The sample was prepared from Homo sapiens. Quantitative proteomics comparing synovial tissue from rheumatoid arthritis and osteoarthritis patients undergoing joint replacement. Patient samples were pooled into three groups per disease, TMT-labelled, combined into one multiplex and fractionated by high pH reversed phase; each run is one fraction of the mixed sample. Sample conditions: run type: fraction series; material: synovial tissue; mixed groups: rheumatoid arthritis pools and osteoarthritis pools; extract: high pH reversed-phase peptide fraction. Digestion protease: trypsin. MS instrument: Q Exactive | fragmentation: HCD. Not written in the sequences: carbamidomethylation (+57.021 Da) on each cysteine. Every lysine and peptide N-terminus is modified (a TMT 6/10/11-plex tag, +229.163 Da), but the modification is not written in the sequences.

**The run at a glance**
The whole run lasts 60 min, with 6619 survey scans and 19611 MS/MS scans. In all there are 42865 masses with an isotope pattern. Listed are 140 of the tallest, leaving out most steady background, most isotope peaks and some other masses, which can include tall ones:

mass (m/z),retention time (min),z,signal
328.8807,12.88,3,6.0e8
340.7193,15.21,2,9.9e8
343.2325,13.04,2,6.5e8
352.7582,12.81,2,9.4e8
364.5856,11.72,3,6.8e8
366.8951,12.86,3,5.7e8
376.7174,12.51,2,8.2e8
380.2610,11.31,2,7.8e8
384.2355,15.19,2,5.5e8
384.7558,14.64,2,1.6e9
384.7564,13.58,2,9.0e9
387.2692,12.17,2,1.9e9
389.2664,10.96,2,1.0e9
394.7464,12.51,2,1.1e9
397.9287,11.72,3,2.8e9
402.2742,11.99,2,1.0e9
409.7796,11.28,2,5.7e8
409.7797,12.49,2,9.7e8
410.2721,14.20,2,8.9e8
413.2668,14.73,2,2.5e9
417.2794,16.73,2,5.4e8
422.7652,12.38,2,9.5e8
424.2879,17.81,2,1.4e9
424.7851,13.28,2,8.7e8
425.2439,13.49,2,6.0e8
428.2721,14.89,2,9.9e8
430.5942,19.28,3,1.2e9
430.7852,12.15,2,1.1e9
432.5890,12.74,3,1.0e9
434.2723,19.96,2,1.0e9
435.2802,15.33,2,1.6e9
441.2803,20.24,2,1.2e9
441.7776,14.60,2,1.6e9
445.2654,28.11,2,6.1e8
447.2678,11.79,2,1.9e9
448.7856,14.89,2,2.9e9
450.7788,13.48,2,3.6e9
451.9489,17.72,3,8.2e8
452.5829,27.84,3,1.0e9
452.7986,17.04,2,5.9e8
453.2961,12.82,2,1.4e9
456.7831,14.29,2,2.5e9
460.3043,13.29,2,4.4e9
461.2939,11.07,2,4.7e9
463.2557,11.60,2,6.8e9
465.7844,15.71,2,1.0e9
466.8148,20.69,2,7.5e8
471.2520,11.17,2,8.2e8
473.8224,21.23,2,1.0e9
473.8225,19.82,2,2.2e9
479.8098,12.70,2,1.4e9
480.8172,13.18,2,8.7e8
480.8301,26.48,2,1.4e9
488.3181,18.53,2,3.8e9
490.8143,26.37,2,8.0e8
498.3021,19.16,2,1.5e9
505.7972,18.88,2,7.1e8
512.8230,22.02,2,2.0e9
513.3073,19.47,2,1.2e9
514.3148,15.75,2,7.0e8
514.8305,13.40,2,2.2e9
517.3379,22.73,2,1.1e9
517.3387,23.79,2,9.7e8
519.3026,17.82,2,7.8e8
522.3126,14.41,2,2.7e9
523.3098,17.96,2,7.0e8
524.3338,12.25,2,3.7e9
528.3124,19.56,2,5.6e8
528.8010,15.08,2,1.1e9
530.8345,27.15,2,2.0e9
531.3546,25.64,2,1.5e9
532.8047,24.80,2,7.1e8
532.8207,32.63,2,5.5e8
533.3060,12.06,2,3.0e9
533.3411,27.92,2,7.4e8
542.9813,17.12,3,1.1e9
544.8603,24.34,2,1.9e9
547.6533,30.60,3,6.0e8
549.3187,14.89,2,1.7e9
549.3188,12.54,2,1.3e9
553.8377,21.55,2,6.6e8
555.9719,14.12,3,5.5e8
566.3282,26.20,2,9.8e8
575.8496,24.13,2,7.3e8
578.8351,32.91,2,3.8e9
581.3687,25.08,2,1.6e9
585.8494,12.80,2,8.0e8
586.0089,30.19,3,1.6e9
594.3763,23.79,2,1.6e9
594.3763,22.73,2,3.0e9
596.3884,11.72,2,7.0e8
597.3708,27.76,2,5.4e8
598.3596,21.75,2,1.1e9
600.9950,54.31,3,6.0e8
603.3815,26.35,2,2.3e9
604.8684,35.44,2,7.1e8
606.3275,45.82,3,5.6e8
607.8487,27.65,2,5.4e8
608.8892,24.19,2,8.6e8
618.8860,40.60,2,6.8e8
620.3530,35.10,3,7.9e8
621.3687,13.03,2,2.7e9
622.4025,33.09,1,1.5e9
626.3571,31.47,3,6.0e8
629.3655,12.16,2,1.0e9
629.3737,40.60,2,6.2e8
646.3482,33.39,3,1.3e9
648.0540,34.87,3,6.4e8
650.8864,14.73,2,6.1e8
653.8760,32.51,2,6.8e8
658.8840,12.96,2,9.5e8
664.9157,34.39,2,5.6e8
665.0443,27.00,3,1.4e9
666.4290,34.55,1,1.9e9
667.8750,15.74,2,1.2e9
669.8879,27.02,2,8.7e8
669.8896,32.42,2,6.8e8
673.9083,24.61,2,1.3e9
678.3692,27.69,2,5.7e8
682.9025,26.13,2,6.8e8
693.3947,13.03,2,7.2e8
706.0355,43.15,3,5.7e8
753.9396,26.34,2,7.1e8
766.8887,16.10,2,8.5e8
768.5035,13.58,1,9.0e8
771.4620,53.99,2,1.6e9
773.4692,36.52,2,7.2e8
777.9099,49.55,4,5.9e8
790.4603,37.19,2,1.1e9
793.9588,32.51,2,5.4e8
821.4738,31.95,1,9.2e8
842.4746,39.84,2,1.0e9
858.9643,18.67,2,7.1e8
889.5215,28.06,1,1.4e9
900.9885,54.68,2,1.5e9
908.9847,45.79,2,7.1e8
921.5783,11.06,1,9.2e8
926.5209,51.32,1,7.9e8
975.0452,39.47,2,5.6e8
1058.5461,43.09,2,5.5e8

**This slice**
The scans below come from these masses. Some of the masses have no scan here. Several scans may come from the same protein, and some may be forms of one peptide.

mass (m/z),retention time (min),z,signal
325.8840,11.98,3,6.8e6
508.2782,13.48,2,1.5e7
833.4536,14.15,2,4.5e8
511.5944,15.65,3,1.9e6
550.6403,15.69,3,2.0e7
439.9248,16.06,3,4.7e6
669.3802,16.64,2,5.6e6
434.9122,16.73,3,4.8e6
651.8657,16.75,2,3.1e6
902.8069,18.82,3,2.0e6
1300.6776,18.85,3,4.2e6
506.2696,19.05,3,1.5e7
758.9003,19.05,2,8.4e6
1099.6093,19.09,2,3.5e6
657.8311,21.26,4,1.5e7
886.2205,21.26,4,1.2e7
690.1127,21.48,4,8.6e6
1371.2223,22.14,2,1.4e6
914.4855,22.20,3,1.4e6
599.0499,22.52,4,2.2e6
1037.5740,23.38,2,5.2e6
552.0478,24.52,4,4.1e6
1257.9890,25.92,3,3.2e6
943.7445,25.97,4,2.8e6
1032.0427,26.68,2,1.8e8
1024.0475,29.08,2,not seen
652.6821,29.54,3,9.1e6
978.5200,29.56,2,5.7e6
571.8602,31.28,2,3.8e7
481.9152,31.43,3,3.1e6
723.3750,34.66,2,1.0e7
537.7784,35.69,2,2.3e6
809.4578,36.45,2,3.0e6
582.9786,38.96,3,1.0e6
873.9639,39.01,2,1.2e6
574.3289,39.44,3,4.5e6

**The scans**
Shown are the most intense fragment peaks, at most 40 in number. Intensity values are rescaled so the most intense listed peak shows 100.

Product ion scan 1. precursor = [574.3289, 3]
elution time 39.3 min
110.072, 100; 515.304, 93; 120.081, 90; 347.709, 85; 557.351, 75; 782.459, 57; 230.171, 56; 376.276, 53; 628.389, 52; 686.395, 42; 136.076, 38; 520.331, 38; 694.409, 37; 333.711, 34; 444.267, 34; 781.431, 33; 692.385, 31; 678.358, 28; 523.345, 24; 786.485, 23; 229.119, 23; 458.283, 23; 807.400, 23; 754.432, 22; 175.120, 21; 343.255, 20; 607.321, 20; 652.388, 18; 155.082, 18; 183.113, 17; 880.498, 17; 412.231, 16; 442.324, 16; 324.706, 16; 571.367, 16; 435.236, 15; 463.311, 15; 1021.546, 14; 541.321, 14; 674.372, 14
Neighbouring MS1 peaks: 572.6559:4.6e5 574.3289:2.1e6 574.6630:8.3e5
Peak assignments: 376.276 is y1, 523.345 is y2, 652.388 is y3, 781.431 is y4, 880.498 is y5, 343.255 is b1, 442.324 is b2, 557.351 is b3, 694.409 is b4, 347.709 is b4++, 229.119 is internal VE, 110.072 is immonium H, 120.081 is immonium F, 230.171 is whole tag
Possible identities:
  LVN(deam)HFVEEFK [0.99]

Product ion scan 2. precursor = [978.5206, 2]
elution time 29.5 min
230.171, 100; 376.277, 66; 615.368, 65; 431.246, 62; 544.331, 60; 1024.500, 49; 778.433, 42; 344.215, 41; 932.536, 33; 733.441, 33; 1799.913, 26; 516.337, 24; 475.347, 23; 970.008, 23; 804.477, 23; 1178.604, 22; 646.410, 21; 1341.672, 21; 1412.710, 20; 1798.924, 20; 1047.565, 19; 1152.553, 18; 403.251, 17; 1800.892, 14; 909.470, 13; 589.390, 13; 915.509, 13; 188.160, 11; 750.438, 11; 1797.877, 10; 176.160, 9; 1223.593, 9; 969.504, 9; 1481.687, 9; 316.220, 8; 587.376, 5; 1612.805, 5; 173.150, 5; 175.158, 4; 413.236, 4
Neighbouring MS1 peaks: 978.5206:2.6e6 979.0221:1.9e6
Peak assignments: 376.277 is y1, 475.347 is y2, 589.390 is y3, 646.410 is y4, 733.441 is y5, 804.477 is y6, 932.536 is y7, 1047.565 is y8, 1178.604 is y9, 1341.672 is y10, 1412.710 is y11, 1612.805 is y13, 344.215 is b1, 431.246 is b2, 544.331 is b3, 615.368 is b4, 778.433 is b5, 909.470 is b6, 1024.500 is b7, 1152.553 is b8, 1223.593 is b9, 1481.687 is b12, 915.509 is y7-NH3, 413.236 is b2-H2O, 316.220 is a1, 403.251 is a2, 516.337 is a3, 587.376 is a4, 750.438 is a5, 969.504 is precursor-H2O++, 970.008 is precursor-NH3++, 230.171 is whole tag
Possible identities:
  NSIAYMDQASGNVK [0.99]

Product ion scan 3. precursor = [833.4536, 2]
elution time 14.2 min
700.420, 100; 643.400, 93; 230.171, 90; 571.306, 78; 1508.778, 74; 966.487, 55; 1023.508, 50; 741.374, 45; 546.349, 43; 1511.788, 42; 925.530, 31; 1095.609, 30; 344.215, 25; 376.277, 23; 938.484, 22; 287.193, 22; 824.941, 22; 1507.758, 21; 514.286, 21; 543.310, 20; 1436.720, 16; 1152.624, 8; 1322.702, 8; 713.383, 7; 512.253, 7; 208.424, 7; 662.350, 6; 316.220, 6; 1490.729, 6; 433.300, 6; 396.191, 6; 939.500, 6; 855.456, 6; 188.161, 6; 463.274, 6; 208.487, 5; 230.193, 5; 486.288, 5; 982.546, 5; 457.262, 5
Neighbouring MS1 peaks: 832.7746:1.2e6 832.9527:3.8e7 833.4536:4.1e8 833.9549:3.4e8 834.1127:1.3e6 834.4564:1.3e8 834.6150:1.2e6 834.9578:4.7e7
Peak assignments: 376.277 is y1, 433.300 is y2, 546.349 is y3, 643.400 is y4, 700.420 is y5, 925.530 is y7, 463.274 is y7++, 982.546 is y8, 1095.609 is y9, 1152.624 is y10, 1322.702 is y12, 287.193 is b1, 344.215 is b2, 457.262 is b3, 514.286 is b4, 571.306 is b5, 741.374 is b7, 966.487 is b9, 1023.508 is b10, 316.220 is a2, 486.288 is a4, 543.310 is a5, 713.383 is a7, 824.941 is precursor-NH3++, 396.191 is internal P(ox)GPQ, 230.171 is whole tag
Possible identities:
  GGP(ox)GGP(ox)GPQGPP(ox)GK [0.75]
  anything else [0.25]

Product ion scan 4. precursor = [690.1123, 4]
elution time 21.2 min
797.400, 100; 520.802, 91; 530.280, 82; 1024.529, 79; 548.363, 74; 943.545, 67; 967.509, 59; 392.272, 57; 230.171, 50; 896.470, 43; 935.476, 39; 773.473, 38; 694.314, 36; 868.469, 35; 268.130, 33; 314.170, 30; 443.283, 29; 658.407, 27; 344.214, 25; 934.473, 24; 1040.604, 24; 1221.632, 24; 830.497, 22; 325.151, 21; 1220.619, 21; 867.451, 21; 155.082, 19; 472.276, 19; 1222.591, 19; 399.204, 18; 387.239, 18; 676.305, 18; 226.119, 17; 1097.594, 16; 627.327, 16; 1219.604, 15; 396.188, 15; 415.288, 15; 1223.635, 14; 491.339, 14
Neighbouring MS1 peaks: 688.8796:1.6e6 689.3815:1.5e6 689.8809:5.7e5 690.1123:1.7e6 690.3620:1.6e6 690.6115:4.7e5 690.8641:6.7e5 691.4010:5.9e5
Peak assignments: -
Possible identities: unassigned

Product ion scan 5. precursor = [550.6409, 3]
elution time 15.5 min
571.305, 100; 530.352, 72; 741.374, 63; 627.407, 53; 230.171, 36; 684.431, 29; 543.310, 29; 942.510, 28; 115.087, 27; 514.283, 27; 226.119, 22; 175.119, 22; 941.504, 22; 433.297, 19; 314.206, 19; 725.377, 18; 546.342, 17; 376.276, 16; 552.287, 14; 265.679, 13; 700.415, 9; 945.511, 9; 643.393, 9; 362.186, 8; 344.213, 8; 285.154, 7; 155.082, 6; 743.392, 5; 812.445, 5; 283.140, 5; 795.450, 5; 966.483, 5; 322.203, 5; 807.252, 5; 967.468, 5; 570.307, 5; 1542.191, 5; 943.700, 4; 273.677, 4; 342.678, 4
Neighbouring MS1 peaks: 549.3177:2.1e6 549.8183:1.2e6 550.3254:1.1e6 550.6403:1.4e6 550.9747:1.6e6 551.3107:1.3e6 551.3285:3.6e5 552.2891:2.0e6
Peak assignments: 376.276 is y1, 433.297 is y2, 530.352 is y3, 265.679 is y3++, 627.407 is y4, 314.206 is y4++, 684.431 is y5, 344.213 is b2, 514.283 is b4, 571.305 is b5, 741.374 is b7, 966.483 is b9, 795.450 is y6-NH3, 543.310 is a5, 155.082 is internal GP, 226.119 is internal PQ, 283.140 is internal GPQ, 230.171 is whole tag
Possible identities:
  GGP(ox)GGP(ox)GPQGPPGK [0.70]
  anything else [0.30]

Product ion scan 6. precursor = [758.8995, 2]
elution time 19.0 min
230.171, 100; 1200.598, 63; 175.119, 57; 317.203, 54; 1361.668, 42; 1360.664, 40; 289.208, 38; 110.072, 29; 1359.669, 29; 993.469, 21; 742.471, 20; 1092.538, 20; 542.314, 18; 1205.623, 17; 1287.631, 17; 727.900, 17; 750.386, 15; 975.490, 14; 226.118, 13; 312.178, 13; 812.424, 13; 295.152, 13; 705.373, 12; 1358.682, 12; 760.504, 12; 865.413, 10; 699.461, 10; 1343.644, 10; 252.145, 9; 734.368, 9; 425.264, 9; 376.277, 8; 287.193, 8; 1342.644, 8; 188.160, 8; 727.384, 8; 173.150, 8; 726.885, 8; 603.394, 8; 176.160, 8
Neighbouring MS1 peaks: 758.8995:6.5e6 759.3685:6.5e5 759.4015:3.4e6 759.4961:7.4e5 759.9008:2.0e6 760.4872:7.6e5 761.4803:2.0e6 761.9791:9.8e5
Peak assignments: 175.119 is y1, 312.178 is y2, 425.264 is y3, 812.424 is y6, 975.490 is y7, 1200.598 is y9, 317.203 is b1, 542.314 is b3, 705.373 is b4, 865.413 is b5, 993.469 is b6, 1092.538 is b7, 1205.623 is b8, 295.152 is y2-NH3, 289.208 is a1, 750.386 is precursor-NH3++, 226.118 is internal PQ, 110.072 is immonium H, 230.171 is whole tag
Possible identities:
  SPQYCQVIHR [0.99]

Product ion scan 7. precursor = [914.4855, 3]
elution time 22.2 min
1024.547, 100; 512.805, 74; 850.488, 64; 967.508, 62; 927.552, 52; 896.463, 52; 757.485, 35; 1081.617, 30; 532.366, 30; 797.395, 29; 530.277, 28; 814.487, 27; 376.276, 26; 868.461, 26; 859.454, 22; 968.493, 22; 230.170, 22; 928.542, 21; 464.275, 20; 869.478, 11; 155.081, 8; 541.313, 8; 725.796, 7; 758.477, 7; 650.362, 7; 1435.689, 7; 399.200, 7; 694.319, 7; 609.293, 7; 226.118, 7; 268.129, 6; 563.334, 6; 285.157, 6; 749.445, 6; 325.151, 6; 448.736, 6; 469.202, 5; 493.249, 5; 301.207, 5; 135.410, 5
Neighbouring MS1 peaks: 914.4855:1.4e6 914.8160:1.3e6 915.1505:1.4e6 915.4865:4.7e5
Peak assignments: 376.276 is y1, 532.366 is y3, 757.485 is y5, 814.487 is y6, 927.552 is y7, 464.275 is y7++, 512.805 is y8++, 1081.617 is y9, 541.313 is y9++, 859.454 is y17++, 530.277 is b4, 797.395 is b7, 896.463 is b8, 967.508 is b9, 1435.689 is b15, 155.081 is internal GP, 226.118 is internal PQ, 268.129 is internal GPP(ox), 285.157 is internal QGV, 325.151 is internal GGPP(ox), 469.202 is internal PP(ox)GGSG, 230.170 is whole tag
Possible identities:
  GEGGPP(ox)GVAGPP(ox)GGSGPAGPP(ox)GPQGVK [0.65]
  anything else [0.35]

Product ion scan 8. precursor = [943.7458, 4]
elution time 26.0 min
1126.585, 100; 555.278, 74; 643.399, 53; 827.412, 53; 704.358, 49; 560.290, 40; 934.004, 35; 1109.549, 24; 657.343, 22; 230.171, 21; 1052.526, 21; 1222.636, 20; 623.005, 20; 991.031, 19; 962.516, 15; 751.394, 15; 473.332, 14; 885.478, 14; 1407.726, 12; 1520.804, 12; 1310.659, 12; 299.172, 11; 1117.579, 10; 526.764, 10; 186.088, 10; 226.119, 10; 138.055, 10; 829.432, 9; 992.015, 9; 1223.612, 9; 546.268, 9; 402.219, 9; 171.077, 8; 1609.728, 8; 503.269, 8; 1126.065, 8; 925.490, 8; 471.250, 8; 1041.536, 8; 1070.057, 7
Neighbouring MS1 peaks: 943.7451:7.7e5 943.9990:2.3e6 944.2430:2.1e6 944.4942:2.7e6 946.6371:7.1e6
Peak assignments: 473.332 is y2, 643.399 is y4, 885.478 is y13++, 934.004 is y14++, 623.005 is y14+++, 962.516 is y15++, 991.031 is y16++, 1070.057 is y18++, 1126.585 is y19++, 751.394 is y19+++, 402.219 is b2, 503.269 is b3, 560.290 is b4, 657.343 is b5, 827.412 is b7, 1052.526 is b9, 1109.549 is b10, 1222.636 is b11, 1407.726 is b13, 1520.804 is b14, 925.490 is y7-NH3, 1117.579 is y19-H2O++, 171.077 is internal P(ox)G, 186.088 is internal QG, 226.119 is internal PQ, 299.172 is internal QGL, 230.171 is whole tag
Possible identities:
  GDTGPP(ox)GPQGLQGLP(ox)GTGGPP(ox)GENGKP(ox)GEP(ox)GPK [0.70]
  anything else [0.30]

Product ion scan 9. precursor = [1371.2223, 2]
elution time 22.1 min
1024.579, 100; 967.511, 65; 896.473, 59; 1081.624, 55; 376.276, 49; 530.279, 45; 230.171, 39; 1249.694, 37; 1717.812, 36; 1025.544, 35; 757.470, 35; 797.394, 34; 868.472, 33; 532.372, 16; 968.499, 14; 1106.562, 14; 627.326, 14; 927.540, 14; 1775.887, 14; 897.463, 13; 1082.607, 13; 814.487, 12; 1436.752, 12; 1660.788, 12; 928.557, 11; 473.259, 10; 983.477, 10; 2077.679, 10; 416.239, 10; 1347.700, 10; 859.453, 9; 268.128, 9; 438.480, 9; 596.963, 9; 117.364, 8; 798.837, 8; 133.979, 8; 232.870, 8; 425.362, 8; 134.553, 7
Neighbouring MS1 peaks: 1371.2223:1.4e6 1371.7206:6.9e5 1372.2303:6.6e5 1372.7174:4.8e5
Peak assignments: 376.276 is y1, 532.372 is y3, 757.470 is y5, 814.487 is y6, 927.540 is y7, 1024.579 is y8, 1081.624 is y9, 1249.694 is y11, 859.453 is y17++, 1106.562 is y23++, 416.239 is b2, 473.259 is b3, 530.279 is b4, 627.326 is b5, 797.394 is b7, 896.473 is b8, 967.511 is b9, 1660.788 is b18, 1717.812 is b19, 868.472 is a8, 268.128 is internal GPP(ox)
Possible identities:
  GEGGPP(ox)GVAGPP(ox)GGSGPAGPP(ox)GPQGVK [0.70]
  anything else [0.30]

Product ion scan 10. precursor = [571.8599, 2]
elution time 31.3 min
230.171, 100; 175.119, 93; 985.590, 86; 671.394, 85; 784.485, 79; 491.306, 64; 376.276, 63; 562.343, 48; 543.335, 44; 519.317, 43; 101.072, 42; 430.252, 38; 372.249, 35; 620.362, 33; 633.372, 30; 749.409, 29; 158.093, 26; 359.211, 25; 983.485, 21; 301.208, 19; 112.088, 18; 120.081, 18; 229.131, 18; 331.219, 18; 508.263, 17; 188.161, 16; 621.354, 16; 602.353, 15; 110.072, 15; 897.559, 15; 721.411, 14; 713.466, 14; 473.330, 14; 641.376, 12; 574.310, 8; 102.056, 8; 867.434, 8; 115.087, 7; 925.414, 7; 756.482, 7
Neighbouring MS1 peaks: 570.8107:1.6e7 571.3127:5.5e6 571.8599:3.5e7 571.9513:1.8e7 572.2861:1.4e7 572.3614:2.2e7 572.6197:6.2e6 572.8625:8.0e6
Peak assignments: 175.119 is y1, 713.466 is y6, 359.211 is b1, 430.252 is b2, 543.335 is b3, 671.394 is b4, 784.485 is b5, 897.559 is b6, 158.093 is y1-NH3, 229.131 is y2-NH3, 331.219 is a1, 756.482 is a5, 101.072 is immonium Q, 102.056 is immonium E, 112.088 is immonium R-NH3, 230.171 is whole tag
Possible identities:
  EAIQLIAR [0.99]

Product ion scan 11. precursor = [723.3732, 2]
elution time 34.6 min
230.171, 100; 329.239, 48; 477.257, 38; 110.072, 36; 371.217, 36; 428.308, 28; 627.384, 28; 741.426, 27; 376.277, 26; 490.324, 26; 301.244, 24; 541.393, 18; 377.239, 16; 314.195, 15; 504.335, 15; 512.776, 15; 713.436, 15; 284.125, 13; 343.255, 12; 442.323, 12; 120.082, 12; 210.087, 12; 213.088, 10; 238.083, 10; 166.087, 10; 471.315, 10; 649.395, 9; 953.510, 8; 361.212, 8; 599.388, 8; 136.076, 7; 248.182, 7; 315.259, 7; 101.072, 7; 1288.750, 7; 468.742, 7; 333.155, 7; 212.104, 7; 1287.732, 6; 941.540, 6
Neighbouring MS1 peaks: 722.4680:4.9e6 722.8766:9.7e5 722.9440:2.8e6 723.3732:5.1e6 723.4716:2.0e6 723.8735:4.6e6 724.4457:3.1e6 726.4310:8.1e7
Peak assignments: 166.087 is y1, 377.239 is b1, 490.324 is b2, 627.384 is b3, 741.426 is b4, 953.510 is b6, 477.257 is b6++, 512.776 is b7++, 333.155 is y3-H2O, 468.742 is b6-NH3++, 599.388 is a3, 713.436 is a4, 284.125 is internal PDA, 101.072 is immonium Q, 110.072 is immonium H, 120.082 is immonium F, 230.171 is whole tag
Possible identities:
  FLHNPDAAQGF [0.99]

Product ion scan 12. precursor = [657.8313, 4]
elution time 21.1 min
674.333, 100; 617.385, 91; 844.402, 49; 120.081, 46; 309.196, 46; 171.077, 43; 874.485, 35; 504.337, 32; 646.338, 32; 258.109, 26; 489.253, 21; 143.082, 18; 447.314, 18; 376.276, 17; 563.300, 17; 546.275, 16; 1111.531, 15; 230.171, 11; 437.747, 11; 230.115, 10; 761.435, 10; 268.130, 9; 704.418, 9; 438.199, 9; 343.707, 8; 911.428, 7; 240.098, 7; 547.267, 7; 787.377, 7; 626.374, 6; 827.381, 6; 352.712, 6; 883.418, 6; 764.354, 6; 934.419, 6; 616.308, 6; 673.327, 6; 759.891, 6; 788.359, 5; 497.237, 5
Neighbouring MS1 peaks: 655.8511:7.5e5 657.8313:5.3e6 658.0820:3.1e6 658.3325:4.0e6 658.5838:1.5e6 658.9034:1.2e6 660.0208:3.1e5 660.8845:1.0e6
Peak assignments: 376.276 is y1, 447.314 is y2, 504.337 is y3, 617.385 is y4, 309.196 is y4++, 704.418 is y5, 352.712 is y5++, 761.435 is y6, 874.485 is y7, 437.747 is y7++, 489.253 is b3, 546.275 is b4, 674.333 is b5, 787.377 is b6, 844.402 is b7, 1111.531 is b10, 343.707 is y5-H2O++, 827.381 is b7-NH3, 646.338 is a5, 143.082 is internal P(ox)G-CO, 171.077 is internal P(ox)G, 230.115 is internal GTA, 240.098 is internal P(ox)GS-H2O, 258.109 is internal P(ox)GS, 268.130 is internal P(ox)GP, 438.199 is internal P(ox)GPP(ox)G, 497.237 is internal PP(ox)GTAG, 120.081 is immonium F, 230.171 is whole tag
Possible identities:
  GSDGQP(ox)GPP(ox)GPP(ox)GTAGFP(ox)GSP(ox)GAK [0.65]
  anything else [0.35]

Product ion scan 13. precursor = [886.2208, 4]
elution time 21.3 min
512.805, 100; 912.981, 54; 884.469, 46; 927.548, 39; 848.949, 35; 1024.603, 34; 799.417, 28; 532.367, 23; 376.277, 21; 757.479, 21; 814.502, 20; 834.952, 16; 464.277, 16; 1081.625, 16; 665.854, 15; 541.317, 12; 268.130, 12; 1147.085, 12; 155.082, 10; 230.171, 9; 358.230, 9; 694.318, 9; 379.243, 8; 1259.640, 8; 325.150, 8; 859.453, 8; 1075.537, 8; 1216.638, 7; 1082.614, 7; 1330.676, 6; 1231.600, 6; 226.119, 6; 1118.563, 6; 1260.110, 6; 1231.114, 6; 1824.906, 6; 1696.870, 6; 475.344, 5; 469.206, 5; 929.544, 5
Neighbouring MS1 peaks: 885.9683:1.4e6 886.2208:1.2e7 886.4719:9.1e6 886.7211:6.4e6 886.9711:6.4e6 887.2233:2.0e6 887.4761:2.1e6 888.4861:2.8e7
Peak assignments: 376.277 is y1, 475.344 is y2, 532.367 is y3, 757.479 is y5, 379.243 is y5++, 814.502 is y6, 927.548 is y7, 464.277 is y7++, 1024.603 is y8, 512.805 is y8++, 1081.625 is y9, 541.317 is y9++, 859.453 is y17++, 358.230 is b2, 799.417 is b13++, 848.949 is b14++, 884.469 is b15++, 912.981 is b16++, 1118.563 is b21++, 1147.085 is b22++, 1231.114 is b24++, 1259.640 is b25++, 155.082 is internal GP, 226.119 is internal PQ, 268.130 is internal GPP(ox), 325.150 is internal GPP(ox)G, 469.206 is internal PP(ox)GGSG, 230.171 is whole tag
Possible identities:
  GAP(ox)GEKGEGGP(ox)P(ox)GVAGPP(ox)GGSGPAGPP(ox)GPQGVK [0.35]
  anything else [0.65]

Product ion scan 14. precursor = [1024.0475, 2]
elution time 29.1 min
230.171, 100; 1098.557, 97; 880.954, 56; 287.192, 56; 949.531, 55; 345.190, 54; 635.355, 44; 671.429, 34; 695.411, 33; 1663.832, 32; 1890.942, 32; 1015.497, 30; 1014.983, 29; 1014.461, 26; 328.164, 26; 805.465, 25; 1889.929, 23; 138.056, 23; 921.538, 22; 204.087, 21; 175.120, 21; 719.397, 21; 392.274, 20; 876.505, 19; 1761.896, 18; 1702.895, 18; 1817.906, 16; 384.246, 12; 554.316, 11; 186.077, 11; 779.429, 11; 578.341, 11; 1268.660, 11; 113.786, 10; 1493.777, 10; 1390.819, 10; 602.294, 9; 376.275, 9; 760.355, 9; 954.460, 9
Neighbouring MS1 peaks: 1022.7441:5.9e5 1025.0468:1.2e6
Peak assignments: 175.120 is y1, 345.190 is y3, 602.294 is y6, 760.355 is y8, 1098.557 is y12, 1268.660 is y14, 1493.777 is y16, 1663.832 is y18, 880.954 is y19++, 287.192 is b1, 384.246 is b2, 554.316 is b4, 779.429 is b6, 949.531 is b8, 1702.895 is b17, 328.164 is y3-NH3, 921.538 is a8, 230.171 is whole tag
Possible identities:
  GPP(ox)GPQGLPGLAGTAGEP(ox)GR [0.40]
  anything else [0.60]

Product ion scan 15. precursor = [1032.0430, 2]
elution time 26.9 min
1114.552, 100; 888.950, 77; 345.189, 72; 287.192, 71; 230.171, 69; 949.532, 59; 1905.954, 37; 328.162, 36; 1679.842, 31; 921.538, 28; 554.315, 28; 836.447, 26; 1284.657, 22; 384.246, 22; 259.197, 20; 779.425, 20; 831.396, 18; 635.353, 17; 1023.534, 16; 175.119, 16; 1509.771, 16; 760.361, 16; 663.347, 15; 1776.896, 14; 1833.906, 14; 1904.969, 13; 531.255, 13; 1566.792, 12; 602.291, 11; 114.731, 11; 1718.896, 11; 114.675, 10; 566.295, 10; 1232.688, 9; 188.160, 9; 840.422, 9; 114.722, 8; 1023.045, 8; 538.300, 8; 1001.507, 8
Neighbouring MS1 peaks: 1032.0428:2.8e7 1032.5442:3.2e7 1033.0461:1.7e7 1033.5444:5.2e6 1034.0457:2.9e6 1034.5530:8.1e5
Peak assignments: 175.119 is y1, 345.189 is y3, 531.255 is y5, 602.291 is y6, 760.361 is y8, 831.396 is y9, 1001.507 is y11, 1114.552 is y12, 1284.657 is y14, 1509.771 is y16, 1566.792 is y17, 1679.842 is y18, 840.422 is y18++, 1776.896 is y19, 888.950 is y19++, 287.192 is b1, 384.246 is b2, 554.315 is b4, 779.425 is b6, 836.447 is b7, 949.532 is b8, 1232.688 is b11, 1718.896 is b17, 328.162 is y3-NH3, 259.197 is a1, 921.538 is a8, 1023.045 is precursor-H2O++, 1023.534 is precursor-NH3++, 566.295 is internal P(ox)GPQGL, 230.171 is whole tag
Possible identities:
  GPP(ox)GPQGLP(ox)GLAGTAGEP(ox)GR [0.75]
  anything else [0.25]

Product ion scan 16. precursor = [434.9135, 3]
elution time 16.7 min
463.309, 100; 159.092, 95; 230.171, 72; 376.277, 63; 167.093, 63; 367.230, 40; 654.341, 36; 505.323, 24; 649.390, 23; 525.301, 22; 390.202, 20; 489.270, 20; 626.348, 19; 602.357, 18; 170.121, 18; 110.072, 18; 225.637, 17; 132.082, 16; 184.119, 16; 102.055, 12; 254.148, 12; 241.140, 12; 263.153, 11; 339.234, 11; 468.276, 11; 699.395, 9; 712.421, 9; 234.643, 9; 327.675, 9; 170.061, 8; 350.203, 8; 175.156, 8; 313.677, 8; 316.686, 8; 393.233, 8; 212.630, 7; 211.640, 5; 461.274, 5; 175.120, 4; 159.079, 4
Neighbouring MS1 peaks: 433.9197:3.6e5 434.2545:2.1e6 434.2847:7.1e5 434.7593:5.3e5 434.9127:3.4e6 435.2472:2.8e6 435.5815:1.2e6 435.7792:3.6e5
Peak assignments: 376.277 is y1, 463.309 is y2, 649.390 is y3, 367.230 is b1, 184.119 is b1++, 468.276 is b2, 234.643 is b2++, 525.301 is b3, 263.153 is b3++, 654.341 is b4, 327.675 is b4++, 316.686 is y3-NH3++, 225.637 is b2-H2O++, 254.148 is b3-H2O++, 339.234 is a1, 626.348 is a4, 159.079 is internal TG, 102.055 is immonium E, 110.072 is immonium H, 159.092 is immonium W, 230.171 is whole tag
Possible identities:
  HTGEWSK [0.99]

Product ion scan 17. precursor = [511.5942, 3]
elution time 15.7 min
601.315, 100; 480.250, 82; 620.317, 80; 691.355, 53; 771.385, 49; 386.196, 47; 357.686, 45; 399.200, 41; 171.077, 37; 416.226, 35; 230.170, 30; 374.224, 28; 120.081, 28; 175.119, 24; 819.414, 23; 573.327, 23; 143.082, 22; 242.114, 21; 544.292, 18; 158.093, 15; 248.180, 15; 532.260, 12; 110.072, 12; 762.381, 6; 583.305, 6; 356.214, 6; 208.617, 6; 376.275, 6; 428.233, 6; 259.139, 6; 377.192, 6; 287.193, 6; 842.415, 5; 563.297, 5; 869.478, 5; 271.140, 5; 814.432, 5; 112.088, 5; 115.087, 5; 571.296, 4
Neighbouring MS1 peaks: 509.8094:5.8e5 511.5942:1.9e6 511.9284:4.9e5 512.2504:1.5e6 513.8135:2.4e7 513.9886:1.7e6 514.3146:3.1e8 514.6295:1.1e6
Peak assignments: 175.119 is y1, 416.226 is y4, 208.617 is y4++, 563.297 is y5, 620.317 is y6, 691.355 is y7, 819.414 is y9, 287.193 is b1, 374.224 is b2, 544.292 is b4, 601.315 is b5, 771.385 is b7, 842.415 is b8, 158.093 is y1-NH3, 399.200 is y4-NH3, 356.214 is b2-H2O, 583.305 is b5-H2O, 814.432 is a8, 115.087 is internal AA-CO, 143.082 is internal AA, 171.077 is internal P(ox)G, 242.114 is internal P(ox)GA, 112.088 is immonium R-NH3, 120.081 is immonium F, 230.170 is whole tag
Possible identities:
  GSP(ox)GGP(ox)GAAGFP(ox)GAR [0.75]
  anything else [0.25]

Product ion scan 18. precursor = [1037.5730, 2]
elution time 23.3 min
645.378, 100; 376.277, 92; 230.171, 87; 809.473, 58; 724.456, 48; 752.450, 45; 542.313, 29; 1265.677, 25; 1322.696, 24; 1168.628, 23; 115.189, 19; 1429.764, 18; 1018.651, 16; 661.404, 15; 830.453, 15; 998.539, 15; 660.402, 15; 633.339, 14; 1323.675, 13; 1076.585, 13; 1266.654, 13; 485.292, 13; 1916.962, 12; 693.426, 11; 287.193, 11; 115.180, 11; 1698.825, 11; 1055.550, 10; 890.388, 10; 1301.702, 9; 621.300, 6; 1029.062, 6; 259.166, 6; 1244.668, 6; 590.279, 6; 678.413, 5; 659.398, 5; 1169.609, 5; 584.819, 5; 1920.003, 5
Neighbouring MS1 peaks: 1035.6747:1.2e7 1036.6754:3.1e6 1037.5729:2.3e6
Peak assignments: 376.277 is y1, 645.378 is y4, 830.453 is y6, 998.539 is y8, 1055.550 is y9, 1168.628 is y10, 584.819 is y10++, 1265.677 is y11, 633.339 is y11++, 1322.696 is y12, 287.193 is b1, 485.292 is b3, 542.313 is b4, 752.450 is b6, 809.473 is b7, 1076.585 is b10, 1244.668 is b12, 1301.702 is b13, 1429.764 is b14, 724.456 is a6, 1029.062 is precursor-NH3++, 230.171 is whole tag
Possible identities:
  GPTGPIGPP(ox)GPAGQPGDK [0.85]
  anything else [0.15]

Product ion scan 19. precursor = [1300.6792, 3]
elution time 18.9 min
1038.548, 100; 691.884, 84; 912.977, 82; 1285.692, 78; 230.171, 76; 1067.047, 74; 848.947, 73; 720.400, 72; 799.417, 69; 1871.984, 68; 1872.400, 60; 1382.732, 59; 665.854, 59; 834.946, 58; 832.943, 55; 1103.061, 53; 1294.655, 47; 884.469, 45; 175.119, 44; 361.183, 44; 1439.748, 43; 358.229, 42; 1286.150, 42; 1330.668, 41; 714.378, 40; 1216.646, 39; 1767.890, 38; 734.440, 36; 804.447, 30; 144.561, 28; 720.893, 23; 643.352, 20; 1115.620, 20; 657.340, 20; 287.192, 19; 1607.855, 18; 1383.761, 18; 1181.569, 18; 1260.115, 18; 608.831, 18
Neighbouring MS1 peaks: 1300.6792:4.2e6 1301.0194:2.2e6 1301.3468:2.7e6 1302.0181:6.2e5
Peak assignments: 175.119 is y1, 361.183 is y3, 1115.620 is y8, 1285.692 is y10, 643.352 is y10++, 691.884 is y11++, 720.400 is y12++, 1607.855 is y14, 804.447 is y14++, 832.943 is y15++, 1038.548 is y20++, 1067.047 is y21++, 287.192 is b1, 358.229 is b2, 657.340 is b5, 714.378 is b11++, 799.417 is b13++, 848.947 is b14++, 884.469 is b15++, 912.977 is b16++, 1294.655 is precursor-H2O+++, 230.171 is whole tag
Possible identities:
  GAP(ox)GEKGEGGP(ox)P(ox)GVAGPP(ox)GGSGPAGPP(ox)GP(ox)QGVKGER [0.30]
  anything else [0.70]

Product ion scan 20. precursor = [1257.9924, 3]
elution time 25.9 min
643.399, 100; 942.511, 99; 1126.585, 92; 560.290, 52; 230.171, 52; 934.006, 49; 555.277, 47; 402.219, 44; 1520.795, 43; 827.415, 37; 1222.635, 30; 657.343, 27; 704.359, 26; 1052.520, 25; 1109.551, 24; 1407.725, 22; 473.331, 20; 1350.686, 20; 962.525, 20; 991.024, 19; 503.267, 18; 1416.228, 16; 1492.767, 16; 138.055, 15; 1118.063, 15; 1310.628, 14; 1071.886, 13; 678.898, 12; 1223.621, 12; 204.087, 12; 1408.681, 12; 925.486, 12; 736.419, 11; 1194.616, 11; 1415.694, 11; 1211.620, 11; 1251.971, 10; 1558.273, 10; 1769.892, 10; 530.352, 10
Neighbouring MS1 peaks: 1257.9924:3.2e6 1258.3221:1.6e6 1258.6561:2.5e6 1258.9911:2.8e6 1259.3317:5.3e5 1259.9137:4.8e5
Peak assignments: 473.331 is y2, 530.352 is y3, 643.399 is y4, 942.511 is y7, 678.898 is y9++, 934.006 is y14++, 962.525 is y15++, 991.024 is y16++, 1126.585 is y19++, 1211.620 is y21++, 402.219 is b2, 503.267 is b3, 560.290 is b4, 657.343 is b5, 827.415 is b7, 1052.520 is b9, 1109.551 is b10, 1222.635 is b11, 1350.686 is b12, 1407.725 is b13, 1520.795 is b14, 925.486 is y7-NH3, 1118.063 is y19-NH3++, 1416.228 is y25-NH3++, 1492.767 is y27-H2O++, 1251.971 is precursor-H2O+++, 230.171 is whole tag
Possible identities:
  GDTGPP(ox)GPQGLQGLP(ox)GTGGPP(ox)GENGKP(ox)GEP(ox)GPK [0.70]
  anything else [0.30]

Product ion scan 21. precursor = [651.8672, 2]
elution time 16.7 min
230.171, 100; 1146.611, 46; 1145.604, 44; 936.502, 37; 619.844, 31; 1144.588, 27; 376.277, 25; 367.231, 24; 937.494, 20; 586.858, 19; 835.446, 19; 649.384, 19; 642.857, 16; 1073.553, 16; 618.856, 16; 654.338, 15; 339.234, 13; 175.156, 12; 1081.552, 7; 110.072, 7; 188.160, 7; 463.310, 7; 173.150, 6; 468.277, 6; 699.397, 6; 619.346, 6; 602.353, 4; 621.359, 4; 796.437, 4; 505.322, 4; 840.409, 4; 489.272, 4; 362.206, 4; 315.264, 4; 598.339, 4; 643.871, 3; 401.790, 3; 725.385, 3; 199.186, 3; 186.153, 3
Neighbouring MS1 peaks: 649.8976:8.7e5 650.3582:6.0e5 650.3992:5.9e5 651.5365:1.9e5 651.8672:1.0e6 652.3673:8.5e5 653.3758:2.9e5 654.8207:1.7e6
Same neutral mass as scan 16, in a different charge state and at about the same time. The peaks in common include that scan's b1, b2, b4, y1, y2 and y3.
Peak assignments: 376.277 is y1, 463.310 is y2, 649.384 is y3, 835.446 is y5, 936.502 is y6, 367.231 is b1, 468.277 is b2, 654.338 is b4, 840.409 is b5, 339.234 is a1, 642.857 is precursor-H2O++, 110.072 is immonium H, 230.171 is whole tag
Possible identities:
  HTGEWSK [0.99]

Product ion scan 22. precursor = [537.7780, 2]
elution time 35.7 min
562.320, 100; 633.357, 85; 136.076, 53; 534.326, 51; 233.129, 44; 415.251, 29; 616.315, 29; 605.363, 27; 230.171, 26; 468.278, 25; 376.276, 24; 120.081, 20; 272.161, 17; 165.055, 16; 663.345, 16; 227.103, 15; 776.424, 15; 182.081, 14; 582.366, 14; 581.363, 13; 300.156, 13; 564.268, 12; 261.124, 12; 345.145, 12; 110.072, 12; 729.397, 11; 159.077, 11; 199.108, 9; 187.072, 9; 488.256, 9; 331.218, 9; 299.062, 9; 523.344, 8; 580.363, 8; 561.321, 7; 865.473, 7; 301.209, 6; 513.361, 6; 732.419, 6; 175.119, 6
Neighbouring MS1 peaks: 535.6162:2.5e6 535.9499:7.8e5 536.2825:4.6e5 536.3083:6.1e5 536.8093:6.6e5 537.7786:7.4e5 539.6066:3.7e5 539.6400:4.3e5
Peak assignments: 182.081 is y1, 345.145 is y2, 301.209 is b1, 415.251 is b3, 562.320 is b4, 633.357 is b5, 534.326 is a4, 605.363 is a5, 120.081 is immonium F, 136.076 is immonium Y, 230.171 is whole tag
Possible identities:
  AGGFAPYY [0.99]

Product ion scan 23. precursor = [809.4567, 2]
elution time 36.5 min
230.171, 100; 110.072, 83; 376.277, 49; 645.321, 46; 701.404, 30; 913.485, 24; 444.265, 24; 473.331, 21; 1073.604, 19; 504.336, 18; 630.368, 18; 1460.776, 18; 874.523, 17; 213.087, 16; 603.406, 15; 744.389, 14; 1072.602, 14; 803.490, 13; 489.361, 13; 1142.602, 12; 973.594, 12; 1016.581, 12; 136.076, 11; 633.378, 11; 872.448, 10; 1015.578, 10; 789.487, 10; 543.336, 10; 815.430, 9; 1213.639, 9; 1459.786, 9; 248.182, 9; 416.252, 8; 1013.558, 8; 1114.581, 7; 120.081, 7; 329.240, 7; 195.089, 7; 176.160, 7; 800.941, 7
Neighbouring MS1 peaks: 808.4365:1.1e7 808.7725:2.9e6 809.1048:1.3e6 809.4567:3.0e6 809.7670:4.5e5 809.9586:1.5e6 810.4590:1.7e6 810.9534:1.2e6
Peak assignments: 376.277 is y1, 504.336 is y3, 633.378 is y4, 803.490 is y6, 874.523 is y7, 973.594 is y8, 416.252 is b1, 645.321 is b3, 744.389 is b4, 815.430 is b5, 872.448 is b6, 1114.581 is b8, 800.941 is precursor-NH3++, 230.171 is whole tag
Possible identities:
  WNDVAGLEGAK [0.99]

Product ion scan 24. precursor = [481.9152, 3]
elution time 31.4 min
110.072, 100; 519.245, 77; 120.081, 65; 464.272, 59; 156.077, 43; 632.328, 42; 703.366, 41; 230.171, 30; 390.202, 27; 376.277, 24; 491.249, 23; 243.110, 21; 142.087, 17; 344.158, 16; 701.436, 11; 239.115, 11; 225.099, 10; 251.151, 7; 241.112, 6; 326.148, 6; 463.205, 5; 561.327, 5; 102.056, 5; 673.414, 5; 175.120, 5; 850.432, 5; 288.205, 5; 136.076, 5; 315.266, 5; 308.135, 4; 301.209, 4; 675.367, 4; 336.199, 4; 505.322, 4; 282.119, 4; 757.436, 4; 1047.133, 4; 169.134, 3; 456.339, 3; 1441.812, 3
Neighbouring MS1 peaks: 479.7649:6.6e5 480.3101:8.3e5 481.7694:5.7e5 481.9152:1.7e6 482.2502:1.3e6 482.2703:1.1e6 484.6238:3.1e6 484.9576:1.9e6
Peak assignments: 156.077 is y1, 243.110 is y2, 344.158 is y3, 241.112 is y4++, 390.202 is b1, 519.245 is b2, 632.328 is b3, 703.366 is b4, 850.432 is b5, 225.099 is y2-H2O, 326.148 is y3-H2O, 463.205 is y4-H2O, 491.249 is a2, 675.367 is a4, 239.115 is internal HT, 251.151 is internal LH, 102.056 is immonium E, 110.072 is immonium H, 120.081 is immonium F, 230.171 is whole tag
Possible identities:
  CELAFLHTSH [0.99]

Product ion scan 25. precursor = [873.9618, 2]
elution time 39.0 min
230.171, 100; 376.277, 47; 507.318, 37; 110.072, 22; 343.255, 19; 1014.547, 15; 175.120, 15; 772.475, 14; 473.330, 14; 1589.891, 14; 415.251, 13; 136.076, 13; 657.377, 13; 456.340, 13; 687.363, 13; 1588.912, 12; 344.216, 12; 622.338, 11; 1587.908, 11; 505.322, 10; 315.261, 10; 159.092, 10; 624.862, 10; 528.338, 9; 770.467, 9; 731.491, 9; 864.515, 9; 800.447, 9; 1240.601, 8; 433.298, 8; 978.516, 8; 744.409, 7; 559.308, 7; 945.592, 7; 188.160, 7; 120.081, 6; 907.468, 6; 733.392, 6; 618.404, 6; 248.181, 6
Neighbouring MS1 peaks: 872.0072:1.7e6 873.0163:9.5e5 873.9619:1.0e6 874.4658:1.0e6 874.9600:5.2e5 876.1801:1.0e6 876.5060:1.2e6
Peak assignments: 376.277 is y1, 507.318 is y2, 622.338 is y3, 344.216 is b1, 415.251 is b2, 528.338 is b3, 657.377 is b4, 744.409 is b5, 907.468 is b6, 978.516 is b7, 1240.601 is b9, 120.081 is immonium F, 136.076 is immonium Y, 230.171 is whole tag
Possible identities:
  NALESYAFN(deam)MK [0.99]

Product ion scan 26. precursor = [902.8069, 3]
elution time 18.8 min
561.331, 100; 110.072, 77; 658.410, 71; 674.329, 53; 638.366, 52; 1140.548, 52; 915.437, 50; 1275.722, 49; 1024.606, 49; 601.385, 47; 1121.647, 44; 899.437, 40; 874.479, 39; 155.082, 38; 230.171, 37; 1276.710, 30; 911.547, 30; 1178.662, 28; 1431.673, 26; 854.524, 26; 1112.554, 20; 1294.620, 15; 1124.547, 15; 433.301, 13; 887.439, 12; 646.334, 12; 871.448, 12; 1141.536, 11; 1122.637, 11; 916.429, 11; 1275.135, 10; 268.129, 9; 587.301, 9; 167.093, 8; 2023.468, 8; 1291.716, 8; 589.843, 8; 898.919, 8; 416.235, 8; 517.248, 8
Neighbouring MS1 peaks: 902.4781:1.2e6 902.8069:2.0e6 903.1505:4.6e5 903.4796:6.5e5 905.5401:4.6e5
Peak assignments: 433.301 is y2, 601.385 is y4, 658.410 is y5, 854.524 is y7, 911.547 is y8, 1024.606 is y9, 1121.647 is y10, 561.331 is y10++, 1178.662 is y11, 589.843 is y11++, 1275.722 is y12, 638.366 is y12++, 416.235 is b2, 587.301 is b4, 674.329 is b5, 915.437 is b8, 1140.548 is b11, 1294.620 is b13, 1431.673 is b14, 646.334 is a5, 887.439 is a8, 1112.554 is a11, 155.082 is internal PG, 268.129 is internal GPP(ox), 517.248 is internal PGAPGH, 110.072 is immonium H, 230.171 is whole tag
Possible identities:
  GENGSP(ox)GAPGAPGHPGPP(ox)GPVGPAGK [0.40]
  GENGSPGAP(ox)GAPGHPGPP(ox)GPVGPAGK [0.20]
  GENGSPGAPGAP(ox)GHPGPP(ox)GPVGPAGK [0.10]
  anything else [0.30]
Same sequence; the site is what is uncertain.

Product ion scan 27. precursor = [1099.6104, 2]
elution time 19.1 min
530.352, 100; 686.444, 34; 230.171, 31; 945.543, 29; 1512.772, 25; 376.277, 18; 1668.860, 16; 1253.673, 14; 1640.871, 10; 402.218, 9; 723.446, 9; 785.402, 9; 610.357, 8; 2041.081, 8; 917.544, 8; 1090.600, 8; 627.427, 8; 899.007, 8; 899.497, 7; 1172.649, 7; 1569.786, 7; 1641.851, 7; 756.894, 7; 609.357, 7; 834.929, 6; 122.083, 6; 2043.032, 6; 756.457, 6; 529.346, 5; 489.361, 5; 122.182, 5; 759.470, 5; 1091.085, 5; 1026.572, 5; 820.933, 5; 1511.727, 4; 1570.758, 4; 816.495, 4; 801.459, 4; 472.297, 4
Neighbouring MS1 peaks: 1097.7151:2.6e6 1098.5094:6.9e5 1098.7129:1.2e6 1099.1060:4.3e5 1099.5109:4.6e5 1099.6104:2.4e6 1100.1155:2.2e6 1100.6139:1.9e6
Peak assignments: 376.277 is y1, 530.352 is y3, 686.444 is y5, 801.459 is y6, 1026.572 is y9, 1253.673 is y12, 899.007 is y15++, 402.218 is b2, 759.470 is b3, 816.495 is b4, 945.543 is b5, 1172.649 is b8, 1512.772 is b12, 756.894 is b12++, 1569.786 is b13, 785.402 is b13++, 1668.860 is b14, 834.929 is b14++, 917.544 is a5, 1640.871 is a14, 1090.600 is precursor-H2O++, 1091.085 is precursor-NH3++, 230.171 is whole tag
Possible identities:
  GDKGEP(ox)GGPGADGVPGK [0.70]
  anything else [0.30]

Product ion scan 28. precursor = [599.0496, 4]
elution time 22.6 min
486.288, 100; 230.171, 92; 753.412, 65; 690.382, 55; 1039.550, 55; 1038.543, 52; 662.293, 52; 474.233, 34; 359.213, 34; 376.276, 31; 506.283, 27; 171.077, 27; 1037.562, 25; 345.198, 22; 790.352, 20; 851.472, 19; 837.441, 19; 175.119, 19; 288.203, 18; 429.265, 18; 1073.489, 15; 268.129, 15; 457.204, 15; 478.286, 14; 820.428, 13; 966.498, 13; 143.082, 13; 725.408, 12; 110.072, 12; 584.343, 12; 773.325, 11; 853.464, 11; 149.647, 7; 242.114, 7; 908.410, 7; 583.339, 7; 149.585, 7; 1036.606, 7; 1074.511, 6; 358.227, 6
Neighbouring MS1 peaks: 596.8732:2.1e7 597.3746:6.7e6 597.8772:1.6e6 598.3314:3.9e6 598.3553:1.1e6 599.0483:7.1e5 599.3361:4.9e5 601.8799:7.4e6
Peak assignments: 175.119 is y1, 474.233 is y4, 662.293 is y6, 790.352 is y7, 1073.489 is y10, 358.227 is b2, 429.265 is b3, 486.288 is b4, 583.339 is b5, 753.412 is b7, 457.204 is y4-NH3, 773.325 is y7-NH3, 242.114 is internal P(ox)GA, 268.129 is internal GPP(ox), 230.171 is whole tag
Possible identities:
  GAAGPP(ox)GPP(ox)GAAGTP(ox)GLQGMP(ox)GER [0.35]
  anything else [0.65]

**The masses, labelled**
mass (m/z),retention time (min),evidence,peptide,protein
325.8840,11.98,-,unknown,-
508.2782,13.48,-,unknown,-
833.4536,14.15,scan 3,GGP(ox)GGP(ox)GPQGPP(ox)GK (uncertain),"COL3A1, if the peptide is right"
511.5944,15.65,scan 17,GSP(ox)GGP(ox)GAAGFP(ox)GAR (uncertain),"COL3A1, if the peptide is right"
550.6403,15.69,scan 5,GGP(ox)GGP(ox)GPQGPPGK (uncertain),"COL3A1, if the peptide is right"
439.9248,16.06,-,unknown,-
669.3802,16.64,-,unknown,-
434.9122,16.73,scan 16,HTGEWSK,COL3A1
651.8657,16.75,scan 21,HTGEWSK,COL3A1
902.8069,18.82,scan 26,GENGSP(ox)GAPGAPGHPGPP(ox)GPVGPAGK (only a guess),"COL3A1, if the peptide is right"
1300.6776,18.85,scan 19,GAP(ox)GEKGEGGP(ox)P(ox)GVAGPP(ox)GGSGPAGPP(ox)GP(ox)QGVKGER (only a guess),"COL3A1, if the peptide is right"
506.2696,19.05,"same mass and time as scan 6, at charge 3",SPQYCQVIHR,SELENBP1
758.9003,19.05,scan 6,SPQYCQVIHR,SELENBP1
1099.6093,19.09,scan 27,GDKGEP(ox)GGPGADGVPGK (uncertain),"COL3A1, if the peptide is right"
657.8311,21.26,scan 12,GSDGQP(ox)GPP(ox)GPP(ox)GTAGFP(ox)GSP(ox)GAK (uncertain),"COL3A1, if the peptide is right"
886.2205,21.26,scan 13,GAP(ox)GEKGEGGP(ox)P(ox)GVAGPP(ox)GGSGPAGPP(ox)GPQGVK (only a guess),"COL3A1, if the peptide is right"
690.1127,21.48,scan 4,unknown,-
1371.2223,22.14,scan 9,GEGGPP(ox)GVAGPP(ox)GGSGPAGPP(ox)GPQGVK (uncertain),"COL3A1, if the peptide is right"
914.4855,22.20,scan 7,GEGGPP(ox)GVAGPP(ox)GGSGPAGPP(ox)GPQGVK (uncertain),"COL3A1, if the peptide is right"
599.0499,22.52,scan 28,GAAGPP(ox)GPP(ox)GAAGTP(ox)GLQGMP(ox)GER (only a guess),"COL3A1, if the peptide is right"
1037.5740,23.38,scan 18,GPTGPIGPP(ox)GPAGQPGDK,COL3A1
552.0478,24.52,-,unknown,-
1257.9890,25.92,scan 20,GDTGPP(ox)GPQGLQGLP(ox)GTGGPP(ox)GENGKP(ox)GEP(ox)GPK (uncertain),"COL3A1, if the peptide is right"
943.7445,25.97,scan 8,GDTGPP(ox)GPQGLQGLP(ox)GTGGPP(ox)GENGKP(ox)GEP(ox)GPK (uncertain),"COL3A1, if the peptide is right"
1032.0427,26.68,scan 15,GPP(ox)GPQGLP(ox)GLAGTAGEP(ox)GR (uncertain),"COL3A1, if the peptide is right"
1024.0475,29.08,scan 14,GPP(ox)GPQGLPGLAGTAGEP(ox)GR (only a guess),"COL3A1, if the peptide is right"
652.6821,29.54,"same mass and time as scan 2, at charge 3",NSIAYMDQASGNVK,COL3A1
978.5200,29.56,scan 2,NSIAYMDQASGNVK,COL3A1
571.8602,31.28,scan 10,EAIQLIAR,PGM1
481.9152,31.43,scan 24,CELAFLHTSH,SELENBP1
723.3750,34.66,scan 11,FLHNPDAAQGF,SELENBP1
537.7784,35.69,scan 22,AGGFAPYY,COL3A1
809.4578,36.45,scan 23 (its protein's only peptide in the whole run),WNDVAGLEGAK,VPS4A (rests on one peptide)
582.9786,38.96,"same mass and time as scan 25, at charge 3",NALESYAFN(deam)MK,HSPA1A (or a close relative)
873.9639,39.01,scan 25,NALESYAFN(deam)MK,HSPA1A (or a close relative)
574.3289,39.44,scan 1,LVN(deam)HFVEEFK,HSPA1A

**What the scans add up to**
- Scans 1 and 25: 2 peptides of Heat shock 70 kDa protein 1A (HSPA1A, P0DMV8). These scans cover residues 237-246 and 540-550 of its 641 residues. 1 of the peptides could also come from a close relative.
- Scans 2, 16, 18, 21 and 22: 4 peptides of Collagen alpha-1(III) chain (COL3A1, P02461). These scans cover residues 762-779, 1213-1220, 1374-1387 and 1420-1426 of its 1466 residues. Scans 3, 5, 7, 8, 9, 12, 13, 14, 15, 17, 19, 20, 26, 27 and 28 may belong here too.
- Scans 6, 11 and 24: 3 peptides of Methanethiol oxidase (SELENBP1, Q13228). These scans cover residues 53-62, 131-140 and 255-265 of its 472 residues.